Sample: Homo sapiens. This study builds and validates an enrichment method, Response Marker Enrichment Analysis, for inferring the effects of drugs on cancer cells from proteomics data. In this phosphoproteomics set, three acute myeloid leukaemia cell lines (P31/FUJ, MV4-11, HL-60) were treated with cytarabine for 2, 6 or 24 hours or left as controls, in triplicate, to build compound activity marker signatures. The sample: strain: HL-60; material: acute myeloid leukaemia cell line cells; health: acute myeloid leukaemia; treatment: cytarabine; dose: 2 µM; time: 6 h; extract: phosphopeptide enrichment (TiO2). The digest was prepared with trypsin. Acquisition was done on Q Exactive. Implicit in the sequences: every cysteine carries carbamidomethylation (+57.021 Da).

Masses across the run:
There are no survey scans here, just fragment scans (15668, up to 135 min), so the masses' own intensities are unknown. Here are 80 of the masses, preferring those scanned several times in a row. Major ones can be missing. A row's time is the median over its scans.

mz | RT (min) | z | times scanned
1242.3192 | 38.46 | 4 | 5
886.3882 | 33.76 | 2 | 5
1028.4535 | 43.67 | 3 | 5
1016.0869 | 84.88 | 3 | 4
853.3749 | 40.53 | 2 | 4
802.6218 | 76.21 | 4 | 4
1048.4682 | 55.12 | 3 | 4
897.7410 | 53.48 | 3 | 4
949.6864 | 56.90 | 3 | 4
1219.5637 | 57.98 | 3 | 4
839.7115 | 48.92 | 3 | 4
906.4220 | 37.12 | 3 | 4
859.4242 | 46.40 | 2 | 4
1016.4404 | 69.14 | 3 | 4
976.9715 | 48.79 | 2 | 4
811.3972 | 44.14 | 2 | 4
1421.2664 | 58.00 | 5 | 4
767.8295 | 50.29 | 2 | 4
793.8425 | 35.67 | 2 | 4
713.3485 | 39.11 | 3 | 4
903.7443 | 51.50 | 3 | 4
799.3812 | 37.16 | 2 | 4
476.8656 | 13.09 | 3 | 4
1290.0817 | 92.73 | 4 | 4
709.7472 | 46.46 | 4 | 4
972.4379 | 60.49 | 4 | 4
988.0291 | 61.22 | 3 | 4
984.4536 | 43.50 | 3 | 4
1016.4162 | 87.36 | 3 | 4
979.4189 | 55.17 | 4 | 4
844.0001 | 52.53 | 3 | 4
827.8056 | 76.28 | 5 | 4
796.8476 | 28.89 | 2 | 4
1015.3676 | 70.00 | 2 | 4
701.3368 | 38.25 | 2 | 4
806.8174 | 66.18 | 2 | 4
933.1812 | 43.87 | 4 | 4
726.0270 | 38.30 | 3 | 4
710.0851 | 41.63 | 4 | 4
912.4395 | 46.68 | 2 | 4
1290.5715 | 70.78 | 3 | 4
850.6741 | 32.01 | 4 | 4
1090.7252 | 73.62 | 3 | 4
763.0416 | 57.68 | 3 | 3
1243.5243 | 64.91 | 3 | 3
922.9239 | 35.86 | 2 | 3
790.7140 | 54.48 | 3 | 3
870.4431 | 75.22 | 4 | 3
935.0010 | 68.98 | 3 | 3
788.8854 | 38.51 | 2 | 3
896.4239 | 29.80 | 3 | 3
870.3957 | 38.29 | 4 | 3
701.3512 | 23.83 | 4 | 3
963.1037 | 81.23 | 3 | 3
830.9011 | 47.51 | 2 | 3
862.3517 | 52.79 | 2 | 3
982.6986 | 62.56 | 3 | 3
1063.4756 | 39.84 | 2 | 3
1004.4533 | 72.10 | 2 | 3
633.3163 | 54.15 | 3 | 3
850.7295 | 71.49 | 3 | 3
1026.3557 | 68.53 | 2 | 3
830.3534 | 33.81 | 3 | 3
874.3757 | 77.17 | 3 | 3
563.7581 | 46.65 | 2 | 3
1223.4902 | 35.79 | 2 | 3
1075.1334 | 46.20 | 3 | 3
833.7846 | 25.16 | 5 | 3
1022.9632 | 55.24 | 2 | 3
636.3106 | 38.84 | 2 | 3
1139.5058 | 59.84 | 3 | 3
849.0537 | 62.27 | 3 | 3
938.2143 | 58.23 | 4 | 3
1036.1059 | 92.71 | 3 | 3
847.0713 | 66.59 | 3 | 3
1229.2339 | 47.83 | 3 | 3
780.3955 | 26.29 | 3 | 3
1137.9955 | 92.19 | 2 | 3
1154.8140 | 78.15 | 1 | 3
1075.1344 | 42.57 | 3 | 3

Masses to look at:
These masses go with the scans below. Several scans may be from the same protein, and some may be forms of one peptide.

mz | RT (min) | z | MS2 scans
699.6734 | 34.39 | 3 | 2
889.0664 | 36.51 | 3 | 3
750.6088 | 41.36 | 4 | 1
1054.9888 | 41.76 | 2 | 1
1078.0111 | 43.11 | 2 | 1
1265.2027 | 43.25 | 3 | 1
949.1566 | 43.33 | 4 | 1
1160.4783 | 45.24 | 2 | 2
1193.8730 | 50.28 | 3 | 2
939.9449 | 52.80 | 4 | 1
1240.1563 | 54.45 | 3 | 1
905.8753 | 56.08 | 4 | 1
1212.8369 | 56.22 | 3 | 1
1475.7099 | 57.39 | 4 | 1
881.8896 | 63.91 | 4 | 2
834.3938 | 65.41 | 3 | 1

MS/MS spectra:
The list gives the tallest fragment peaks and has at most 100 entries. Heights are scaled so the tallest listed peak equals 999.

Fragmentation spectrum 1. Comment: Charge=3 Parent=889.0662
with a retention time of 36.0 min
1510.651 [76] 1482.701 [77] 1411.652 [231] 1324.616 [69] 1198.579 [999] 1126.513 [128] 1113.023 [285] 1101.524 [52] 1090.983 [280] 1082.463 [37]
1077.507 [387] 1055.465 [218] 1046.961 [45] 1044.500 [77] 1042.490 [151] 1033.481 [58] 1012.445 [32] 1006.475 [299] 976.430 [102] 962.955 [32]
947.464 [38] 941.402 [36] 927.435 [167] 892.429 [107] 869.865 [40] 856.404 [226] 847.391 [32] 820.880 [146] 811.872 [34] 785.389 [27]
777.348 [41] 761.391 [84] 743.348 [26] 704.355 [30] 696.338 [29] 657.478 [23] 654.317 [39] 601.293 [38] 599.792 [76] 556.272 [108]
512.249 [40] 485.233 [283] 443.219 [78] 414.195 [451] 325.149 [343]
Interpretation: (+42.01)-AASAAAASAAAASAASGS(+79.97)PGPGEGSAGGEKR
P(correct): 0.90
Also possible: (+42.01)-AASAAAASAAAASAAS(+79.97)GSPGPGEGSAGGEKR 0.10
Too few site-determining ions to place the modification firmly.
Ions assigned under the best match: y7 at 704.355, y8 at 761.391, y10 at 947.464, y11 at 1044.500, y12 at 1101.524, y13 at 1198.579, y13²⁺ at 599.792, y19²⁺ at 869.865, y22²⁺ at 976.430, y24²⁺ at 1055.465, y25²⁺ at 1090.983, y26²⁺ at 1126.513, b5 at 414.195, b6 at 485.233, b7 at 556.272, b10 at 785.389, b11 at 856.404, b12 at 927.435, y15-H3PO4 at 1324.616, y16-H3PO4 at 1411.652, y17-H3PO4 at 1482.701, y19-H3PO4²⁺ at 820.880, y23-H3PO4²⁺ at 962.955, y24-H3PO4²⁺ at 1006.475, y24-NH3²⁺ at 1046.961, y25-NH3²⁺ at 1082.463, y26-H3PO4²⁺ at 1077.507, y27-H3PO4²⁺ at 1113.023, b4-H2O at 325.149, b9-H2O at 696.338

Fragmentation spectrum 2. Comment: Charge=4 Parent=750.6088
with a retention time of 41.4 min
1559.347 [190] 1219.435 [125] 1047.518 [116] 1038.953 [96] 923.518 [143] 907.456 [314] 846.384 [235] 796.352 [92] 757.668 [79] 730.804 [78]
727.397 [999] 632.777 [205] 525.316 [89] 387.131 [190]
Interpretation: AKDTSS(+79.97)EEVNLSHIVPCEPVPEEKPK
P(correct): 0.15
Also possible: AKDTS(+79.97)SEEVNLSHIVPCEPVPEEKPK 0.15; AKDTSSEEVNLS(+79.97)HIVPCEPVPEEKPK 0.10; AKDT(+79.97)SSEEVNLSHIVPCEPVPEEKPK 0.10
Too few site-determining ions to place the modification firmly.
Ions assigned under the best match: y6 at 727.397, y8 at 923.518, b14²⁺ at 796.352, b18²⁺ at 1038.953, b13-H2O²⁺ at 730.804, int(PCE) at 387.131

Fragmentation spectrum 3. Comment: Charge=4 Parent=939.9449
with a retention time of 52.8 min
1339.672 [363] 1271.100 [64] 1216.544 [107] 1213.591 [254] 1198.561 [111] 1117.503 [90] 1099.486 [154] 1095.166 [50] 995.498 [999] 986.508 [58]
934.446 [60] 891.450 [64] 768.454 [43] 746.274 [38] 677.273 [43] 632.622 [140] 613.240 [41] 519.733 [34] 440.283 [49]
Interpretation: SDLEADDVKGSVPLSSS(+79.97)PPATHFPDETEITNPVPK
P(correct): 0.35
Also possible: SDLEADDVKGSVPLS(+79.97)SSPPATHFPDETEITNPVPK 0.10; SDLEADDVKGSVPLSS(+79.97)SPPATHFPDETEITNPVPK 0.05
Too few site-determining ions to place the modification firmly.
Ions assigned under the best match: y4 at 440.283, y7 at 768.454, y12 at 1339.672, y18²⁺ at 995.498, y23²⁺ at 1271.100, b7 at 746.274, b11 at 1117.503, y18-H2O²⁺ at 986.508, y22-H2O²⁺ at 1213.591, b6-H2O at 613.240, b11-H2O at 1099.486, b12-H2O at 1198.561

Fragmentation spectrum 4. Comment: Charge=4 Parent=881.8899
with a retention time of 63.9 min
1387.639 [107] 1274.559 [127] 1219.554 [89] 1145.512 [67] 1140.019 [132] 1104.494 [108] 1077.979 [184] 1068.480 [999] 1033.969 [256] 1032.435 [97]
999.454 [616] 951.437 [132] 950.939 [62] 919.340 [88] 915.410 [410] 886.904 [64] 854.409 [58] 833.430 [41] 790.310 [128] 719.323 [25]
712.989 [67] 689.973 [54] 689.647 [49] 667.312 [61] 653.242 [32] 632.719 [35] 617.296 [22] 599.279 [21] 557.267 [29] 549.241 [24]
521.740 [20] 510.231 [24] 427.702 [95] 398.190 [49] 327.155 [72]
Interpretation: unknown

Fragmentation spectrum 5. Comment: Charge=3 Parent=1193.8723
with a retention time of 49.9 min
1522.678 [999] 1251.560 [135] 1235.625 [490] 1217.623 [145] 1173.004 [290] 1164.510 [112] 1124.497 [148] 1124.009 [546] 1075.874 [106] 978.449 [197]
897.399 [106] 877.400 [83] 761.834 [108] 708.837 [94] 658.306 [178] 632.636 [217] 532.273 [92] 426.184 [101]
Interpretation: EAKPGAAEPEVGVPSSLS(+79.97)PSSPSSSWTETDVEER
P(correct): 0.40
Also possible: EAKPGAAEPEVGVPSS(+79.97)LSPSSPSSSWTETDVEER 0.10
Too few site-determining ions to place the modification firmly.
Ions assigned under the best match: y4 at 532.273, y7 at 877.400, y8 at 978.449, y9 at 1164.510, y10 at 1251.560, y13 at 1522.678, y13²⁺ at 761.834, y16²⁺ at 897.399, y20²⁺ at 1124.497, y21²⁺ at 1173.004, b13 at 1235.625, y21-H3PO4²⁺ at 1124.009, b13-H2O at 1217.623

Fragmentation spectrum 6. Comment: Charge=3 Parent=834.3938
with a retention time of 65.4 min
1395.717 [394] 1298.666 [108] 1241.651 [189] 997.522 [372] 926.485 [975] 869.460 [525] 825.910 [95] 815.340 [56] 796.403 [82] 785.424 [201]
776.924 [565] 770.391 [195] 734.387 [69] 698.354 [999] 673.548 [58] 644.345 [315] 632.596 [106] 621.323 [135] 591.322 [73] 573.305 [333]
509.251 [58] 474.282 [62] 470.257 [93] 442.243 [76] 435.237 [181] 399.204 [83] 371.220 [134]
Interpretation: (+42.01)-ST(+79.97)PPLAASGMAPGPFAGPQAQQAAR
P(correct): 0.50
Also possible: (+42.01)-S(+79.97)TPPLAASGMAPGPFAGPQAQQAAR 0.30; (+42.01)-STPPLAAS(+79.97)GMAPGPFAGPQAQQAAR 0.10
Too few site-determining ions to place the modification firmly.
Ions assigned under the best match: y5 at 573.305, y6 at 644.345, y8 at 869.460, y8²⁺ at 435.237, y9 at 926.485, y10 at 997.522, y12 at 1241.651, y12²⁺ at 621.323, y13 at 1298.666, y14 at 1395.717, y14²⁺ at 698.354, b6-H3PO4 at 591.322, int(PGPF) at 399.204

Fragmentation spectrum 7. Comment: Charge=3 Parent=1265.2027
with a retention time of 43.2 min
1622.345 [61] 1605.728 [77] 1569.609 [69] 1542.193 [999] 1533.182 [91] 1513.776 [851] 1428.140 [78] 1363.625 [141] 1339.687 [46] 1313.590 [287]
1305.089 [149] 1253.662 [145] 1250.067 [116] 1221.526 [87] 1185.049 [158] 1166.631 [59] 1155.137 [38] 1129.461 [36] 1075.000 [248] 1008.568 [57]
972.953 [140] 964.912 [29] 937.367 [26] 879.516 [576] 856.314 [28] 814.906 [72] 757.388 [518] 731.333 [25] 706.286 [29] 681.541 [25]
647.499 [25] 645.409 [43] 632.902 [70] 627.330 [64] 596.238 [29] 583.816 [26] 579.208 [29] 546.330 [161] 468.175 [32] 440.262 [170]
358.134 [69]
Interpretation: QGSGSS(+79.97)QPMEVQEGYGFGSGDDPYSSAEPHVSGVKR
P(correct): 0.45
Also possible: QGS(+79.97)GSSQPMEVQEGYGFGSGDDPYSSAEPHVSGVKR 0.25; QGSGS(+79.97)SQPMEVQEGYGFGSGDDPYSSAEPHVSGVKR 0.20
Too few site-determining ions to place the modification firmly.
Ions assigned under the best match: y5 at 546.330, y6 at 645.409, y8 at 879.516, y8²⁺ at 440.262, y9 at 1008.568, y11 at 1166.631, y11²⁺ at 583.816, y12 at 1253.662, y12²⁺ at 627.330, y14 at 1513.776, y14²⁺ at 757.388, y15²⁺ at 814.906, y19²⁺ at 972.953, y21²⁺ at 1075.000, y23²⁺ at 1185.049, y25²⁺ at 1313.590, y30²⁺ at 1605.728, y25-NH3²⁺ at 1305.089, y29-NH3²⁺ at 1533.182

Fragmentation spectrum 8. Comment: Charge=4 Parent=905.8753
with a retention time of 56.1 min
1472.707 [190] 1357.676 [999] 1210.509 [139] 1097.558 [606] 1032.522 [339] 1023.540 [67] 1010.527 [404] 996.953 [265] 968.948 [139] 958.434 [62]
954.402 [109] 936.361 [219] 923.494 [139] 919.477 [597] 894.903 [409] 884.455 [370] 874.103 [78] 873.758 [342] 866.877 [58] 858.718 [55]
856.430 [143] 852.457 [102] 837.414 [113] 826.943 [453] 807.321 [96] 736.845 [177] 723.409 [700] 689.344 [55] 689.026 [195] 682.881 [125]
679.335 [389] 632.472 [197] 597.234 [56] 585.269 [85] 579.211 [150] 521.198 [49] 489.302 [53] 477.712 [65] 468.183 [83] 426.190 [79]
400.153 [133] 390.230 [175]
Interpretation: (-17.03)-QGSGSS(+79.97)QPMEVQEGYGFGSGDDPYSSAEPHVSGVK
P(correct): 0.45
Also possible: (-17.03)-QGSGSSQPMEVQEGY(+79.97)GFGSGDDPYSSAEPHVSGVK 0.20; (-17.03)-QGSGS(+79.97)SQPMEVQEGYGFGSGDDPYSSAEPHVSGVK 0.15; (-17.03)-QGS(+79.97)GSSQPMEVQEGYGFGSGDDPYSSAEPHVSGVK 0.10
Too few site-determining ions to place the modification firmly.
Ions assigned under the best match: y4 at 390.230, y5 at 489.302, y7 at 723.409, y8 at 852.457, y9 at 923.494, y10 at 1010.527, y11 at 1097.558, y13 at 1357.676, y13²⁺ at 679.335, y14 at 1472.707, y14²⁺ at 736.845, y18²⁺ at 894.903, y20²⁺ at 996.953, b5 at 400.153, b7-H3PO4 at 597.234, int(PMEVQ) at 585.269

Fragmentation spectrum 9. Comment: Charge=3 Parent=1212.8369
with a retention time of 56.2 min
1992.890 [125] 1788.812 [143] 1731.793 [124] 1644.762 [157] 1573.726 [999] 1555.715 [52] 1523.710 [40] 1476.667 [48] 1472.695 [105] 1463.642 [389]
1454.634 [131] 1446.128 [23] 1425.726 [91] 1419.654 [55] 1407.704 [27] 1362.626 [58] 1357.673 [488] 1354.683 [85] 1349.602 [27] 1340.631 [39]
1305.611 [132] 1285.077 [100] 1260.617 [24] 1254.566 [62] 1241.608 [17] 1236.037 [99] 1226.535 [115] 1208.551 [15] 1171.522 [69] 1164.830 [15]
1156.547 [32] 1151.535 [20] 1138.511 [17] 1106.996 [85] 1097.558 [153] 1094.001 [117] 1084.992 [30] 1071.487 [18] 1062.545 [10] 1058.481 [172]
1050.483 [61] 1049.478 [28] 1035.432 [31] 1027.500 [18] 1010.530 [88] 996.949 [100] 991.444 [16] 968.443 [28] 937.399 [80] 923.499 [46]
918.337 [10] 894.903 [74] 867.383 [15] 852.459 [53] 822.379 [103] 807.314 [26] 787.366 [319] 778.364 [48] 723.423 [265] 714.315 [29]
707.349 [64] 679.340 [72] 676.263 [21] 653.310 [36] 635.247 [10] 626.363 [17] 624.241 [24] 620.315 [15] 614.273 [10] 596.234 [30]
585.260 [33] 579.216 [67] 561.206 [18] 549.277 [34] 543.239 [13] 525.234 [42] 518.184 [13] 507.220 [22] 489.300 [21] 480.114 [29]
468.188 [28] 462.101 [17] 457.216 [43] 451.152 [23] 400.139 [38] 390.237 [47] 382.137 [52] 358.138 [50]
Interpretation: (-17.03)-QGS(+79.97)GSSQPM(+15.99)EVQEGYGFGSGDDPYSSAEPHVSGVK
P(correct): 0.60
Also possible: (-17.03)-QGSGS(+79.97)SQPM(+15.99)EVQEGYGFGSGDDPYSSAEPHVSGVK 0.25
Too few site-determining ions to place the modification firmly.
Ions assigned under the best match: y4 at 390.237, y5 at 489.300, y6 at 626.363, y7 at 723.423, y8 at 852.459, y9 at 923.499, y10 at 1010.530, y11 at 1097.558, y11²⁺ at 549.277, y12 at 1260.617, y13 at 1357.673, y13²⁺ at 679.340, y14 at 1472.695, y16 at 1644.762, y17 at 1731.793, y18 at 1788.812, y18²⁺ at 894.903, y19²⁺ at 968.443, y20 at 1992.890, y20²⁺ at 996.949, y22²⁺ at 1106.996, y23²⁺ at 1171.522, y25²⁺ at 1285.077, y26²⁺ at 1349.602, b5 at 480.114, y13-NH3 at 1340.631, y24-H2O²⁺ at 1226.535, b5-H3PO4 at 382.137, b5-H2O at 462.101

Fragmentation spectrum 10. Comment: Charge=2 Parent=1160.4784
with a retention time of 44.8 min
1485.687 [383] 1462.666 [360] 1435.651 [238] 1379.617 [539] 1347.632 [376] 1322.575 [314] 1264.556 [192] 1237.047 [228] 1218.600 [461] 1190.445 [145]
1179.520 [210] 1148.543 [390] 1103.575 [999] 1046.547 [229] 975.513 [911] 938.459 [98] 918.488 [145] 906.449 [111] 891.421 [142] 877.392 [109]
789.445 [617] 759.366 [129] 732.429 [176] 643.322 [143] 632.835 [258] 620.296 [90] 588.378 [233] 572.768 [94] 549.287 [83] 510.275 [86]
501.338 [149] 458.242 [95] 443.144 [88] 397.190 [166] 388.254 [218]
Interpretation: AFVEDS(+79.97)EDEDGAGEGGSSLLQK
P(correct): 0.99
Ions assigned: y3 at 388.254, y4 at 501.338, y5 at 588.378, y7 at 732.429, y8 at 789.445, y9 at 918.488, y10 at 975.513, y11 at 1046.547, y12 at 1103.575, y13 at 1218.600, y14 at 1347.632, y15 at 1462.666

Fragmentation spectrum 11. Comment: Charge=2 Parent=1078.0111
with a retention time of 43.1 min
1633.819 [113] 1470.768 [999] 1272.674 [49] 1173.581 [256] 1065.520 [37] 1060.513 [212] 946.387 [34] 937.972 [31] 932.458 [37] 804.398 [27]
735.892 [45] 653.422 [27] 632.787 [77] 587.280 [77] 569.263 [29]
Interpretation: LS(+79.97)PGSYPTVIQQQNATSQR
P(correct): 0.90
Ions assigned: y7 at 804.398, y8 at 932.458, y9 at 1060.513, y10 at 1173.581, y11 at 1272.674, y13 at 1470.768, y13²⁺ at 735.892, y14 at 1633.819, y17²⁺ at 937.972, b6-H3PO4 at 587.280

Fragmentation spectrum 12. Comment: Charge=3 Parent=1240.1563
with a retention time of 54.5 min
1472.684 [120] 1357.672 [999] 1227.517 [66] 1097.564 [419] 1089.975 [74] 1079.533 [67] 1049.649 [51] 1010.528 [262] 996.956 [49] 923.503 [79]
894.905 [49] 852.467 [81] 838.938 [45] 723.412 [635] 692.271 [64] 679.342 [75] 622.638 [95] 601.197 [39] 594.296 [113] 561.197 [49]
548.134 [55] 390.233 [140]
Interpretation: QGSGS(+79.97)S(+79.97)QPMEVQEGYGFGSGDDPYSSAEPHVSGVK isolated at M+1
P(correct): 0.15
Also possible: QGS(+79.97)GSS(+79.97)QPMEVQEGYGFGSGDDPYSSAEPHVSGVK isolated at M+1 0.15; QGS(+79.97)GS(+79.97)SQPMEVQEGYGFGSGDDPYSSAEPHVSGVK isolated at M+1 0.15; Q(+0.98)GS(+79.97)GS(+79.97)SQPMEVQEGYGFGSGDDPYSSAEPHVSGVK 0.05
Ions assigned under the best match: y4 at 390.233, y7 at 723.412, y8 at 852.467, y9 at 923.503, y10 at 1010.528, y11 at 1097.564, y13 at 1357.672, y13²⁺ at 679.342, y14 at 1472.684, y18²⁺ at 894.905, y20²⁺ at 996.956, y11-H2O at 1079.533

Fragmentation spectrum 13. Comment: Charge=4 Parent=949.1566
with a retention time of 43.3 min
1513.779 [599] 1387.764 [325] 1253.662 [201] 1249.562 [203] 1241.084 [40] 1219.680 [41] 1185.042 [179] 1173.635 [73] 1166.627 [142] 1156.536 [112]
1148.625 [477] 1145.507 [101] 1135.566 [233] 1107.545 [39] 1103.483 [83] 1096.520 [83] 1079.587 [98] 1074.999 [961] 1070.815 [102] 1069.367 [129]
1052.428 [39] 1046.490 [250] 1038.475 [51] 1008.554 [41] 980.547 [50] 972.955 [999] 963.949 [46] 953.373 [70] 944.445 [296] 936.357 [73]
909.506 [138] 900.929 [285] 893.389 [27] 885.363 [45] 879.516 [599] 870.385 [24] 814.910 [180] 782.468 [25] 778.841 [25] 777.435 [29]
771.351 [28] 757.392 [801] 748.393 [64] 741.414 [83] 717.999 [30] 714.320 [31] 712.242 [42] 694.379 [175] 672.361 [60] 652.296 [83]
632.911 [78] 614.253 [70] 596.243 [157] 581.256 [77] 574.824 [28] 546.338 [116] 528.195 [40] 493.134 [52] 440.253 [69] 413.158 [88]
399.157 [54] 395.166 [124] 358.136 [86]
Interpretation: QGSGS(+79.97)SQPMEVQEGYGFGSGDDPYSSAEPHVSGVKR
P(correct): 0.35
Also possible: QGS(+79.97)GSSQPMEVQEGYGFGSGDDPYSSAEPHVSGVKR 0.35; QGSGSS(+79.97)QPMEVQEGYGFGSGDDPYSSAEPHVSGVKR 0.25
Too few site-determining ions to place the modification firmly.
Ions assigned under the best match: y5 at 546.338, y7 at 782.468, y8 at 879.516, y9 at 1008.554, y10 at 1079.587, y11 at 1166.627, y12 at 1253.662, y14 at 1513.779, y14²⁺ at 757.392, y15²⁺ at 814.910, y17²⁺ at 900.929, y18²⁺ at 944.445, y19²⁺ at 972.955, y20²⁺ at 1046.490, y21²⁺ at 1074.999, y22²⁺ at 1156.536, y22³⁺ at 771.351, y23²⁺ at 1185.042, y24²⁺ at 1249.562, y30³⁺ at 1070.815, b10 at 1069.367, y11-H2O at 1148.625, y14-H2O²⁺ at 748.393, y19-H2O²⁺ at 963.949, b5-H3PO4 at 399.157, b7-H3PO4 at 614.253

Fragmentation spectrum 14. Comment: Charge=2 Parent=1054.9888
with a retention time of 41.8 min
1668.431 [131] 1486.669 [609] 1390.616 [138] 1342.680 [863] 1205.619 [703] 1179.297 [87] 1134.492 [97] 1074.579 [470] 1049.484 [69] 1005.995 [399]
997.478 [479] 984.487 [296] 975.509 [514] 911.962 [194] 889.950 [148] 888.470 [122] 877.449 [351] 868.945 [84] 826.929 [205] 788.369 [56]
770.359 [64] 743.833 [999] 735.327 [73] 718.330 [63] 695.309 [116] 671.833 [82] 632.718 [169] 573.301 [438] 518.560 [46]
Interpretation: STS(+79.97)TPNVHMVSTTLPVDSR
P(correct): 0.75
Also possible: S(+79.97)TSTPNVHMVSTTLPVDSR 0.10; STST(+79.97)PNVHMVSTTLPVDSR 0.10
Too few site-determining ions to place the modification firmly.
Ions assigned under the best match: y5 at 573.301, y8 at 888.470, y9 at 975.509, y10 at 1074.579, y11 at 1205.619, y12 at 1342.680, y15²⁺ at 826.929, y16²⁺ at 877.449, y16-NH3²⁺ at 868.945, y17-H3PO4²⁺ at 911.962, parent-H3PO4²⁺ at 1005.995

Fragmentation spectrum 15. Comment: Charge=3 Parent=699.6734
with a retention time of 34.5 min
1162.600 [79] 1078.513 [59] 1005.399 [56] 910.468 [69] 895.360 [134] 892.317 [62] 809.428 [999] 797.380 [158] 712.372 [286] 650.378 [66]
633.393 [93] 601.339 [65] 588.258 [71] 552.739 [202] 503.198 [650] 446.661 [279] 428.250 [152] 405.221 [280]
Interpretation: RHS(+79.97)CAEALVALPPGASPQR
P(correct): 0.90
Ions assigned: y7 at 712.372, y8 at 809.428, y8²⁺ at 405.221, b7 at 892.317, b7²⁺ at 446.661, b8 at 1005.399, b8²⁺ at 503.198, b9²⁺ at 552.739, b10²⁺ at 588.258, b15-NH3²⁺ at 797.380

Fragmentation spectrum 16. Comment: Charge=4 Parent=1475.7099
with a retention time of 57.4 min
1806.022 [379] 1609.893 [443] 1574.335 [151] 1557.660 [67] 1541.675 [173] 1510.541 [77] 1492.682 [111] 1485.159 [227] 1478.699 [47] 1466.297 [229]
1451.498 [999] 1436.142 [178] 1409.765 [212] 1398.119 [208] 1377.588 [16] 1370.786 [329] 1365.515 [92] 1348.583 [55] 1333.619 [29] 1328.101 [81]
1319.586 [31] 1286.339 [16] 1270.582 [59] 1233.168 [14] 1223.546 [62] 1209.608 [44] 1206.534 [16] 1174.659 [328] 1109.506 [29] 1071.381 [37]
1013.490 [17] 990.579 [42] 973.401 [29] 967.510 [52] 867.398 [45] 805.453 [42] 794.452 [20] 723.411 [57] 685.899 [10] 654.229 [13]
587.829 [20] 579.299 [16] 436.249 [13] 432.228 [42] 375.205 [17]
Interpretation: unknown

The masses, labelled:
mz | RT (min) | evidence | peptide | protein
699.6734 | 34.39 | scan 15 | RHS(+79.97)CAEALVALPPGASPQR | NFATC2
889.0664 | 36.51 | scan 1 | (+42.01)-AASAAAASAAAASAASGS(+79.97)PGPGEGSAGGEKR (site uncertain) | TRIM28
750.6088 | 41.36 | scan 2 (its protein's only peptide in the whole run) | AKDTSS(+79.97)EEVNLSHIVPCEPVPEEKPK (only a guess) | SPART, if the peptide is right (rests on one peptide)
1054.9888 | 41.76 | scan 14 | STS(+79.97)TPNVHMVSTTLPVDSR (site uncertain) | RAF1
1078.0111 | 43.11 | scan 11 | LS(+79.97)PGSYPTVIQQQNATSQR | NFATC2
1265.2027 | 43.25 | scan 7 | QGSGSS(+79.97)QPMEVQEGYGFGSGDDPYSSAEPHVSGVKR (site uncertain) | TRIM28
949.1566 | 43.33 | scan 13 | QGSGS(+79.97)SQPMEVQEGYGFGSGDDPYSSAEPHVSGVKR (site uncertain) | TRIM28
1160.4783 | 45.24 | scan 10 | AFVEDS(+79.97)EDEDGAGEGGSSLLQK | KRI1
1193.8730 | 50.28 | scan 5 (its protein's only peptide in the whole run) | EAKPGAAEPEVGVPSSLS(+79.97)PSSPSSSWTETDVEER (only a guess) | PDE12, if the peptide is right (rests on one peptide)
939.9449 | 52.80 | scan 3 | SDLEADDVKGSVPLSSS(+79.97)PPATHFPDETEITNPVPK (only a guess) | TOP2A, if the peptide is right
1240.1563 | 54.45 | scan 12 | QGSGS(+79.97)S(+79.97)QPMEVQEGYGFGSGDDPYSSAEPHVSGVK isolated at M+1 (only a guess) | TRIM28, if the peptide is right
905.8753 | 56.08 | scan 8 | (-17.03)-QGSGSS(+79.97)QPMEVQEGYGFGSGDDPYSSAEPHVSGVK (site uncertain) | TRIM28
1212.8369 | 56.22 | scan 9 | (-17.03)-QGS(+79.97)GSSQPM(+15.99)EVQEGYGFGSGDDPYSSAEPHVSGVK (site uncertain) | TRIM28
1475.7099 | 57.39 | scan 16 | unknown | -
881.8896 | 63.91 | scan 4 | unknown | -
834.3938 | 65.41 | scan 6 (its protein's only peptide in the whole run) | (+42.01)-ST(+79.97)PPLAASGMAPGPFAGPQAQQAAR (site uncertain) | MED30 (rests on one peptide)

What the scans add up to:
- Scans 1, 7, 8, 9 and 13: 3 peptides of Transcription intermediary factor 1-beta (TRIM28, Q13263). These scans cover residues 2-32 and 435-470 of its 835 residues. Scan 12 may belong here too.
- Scans 11 and 15: 2 peptides of Nuclear factor of activated T-cells, cytoplasmic 2 (NFATC2, Q13469). These scans cover residues 253-271 and 855-873 of its 925 residues.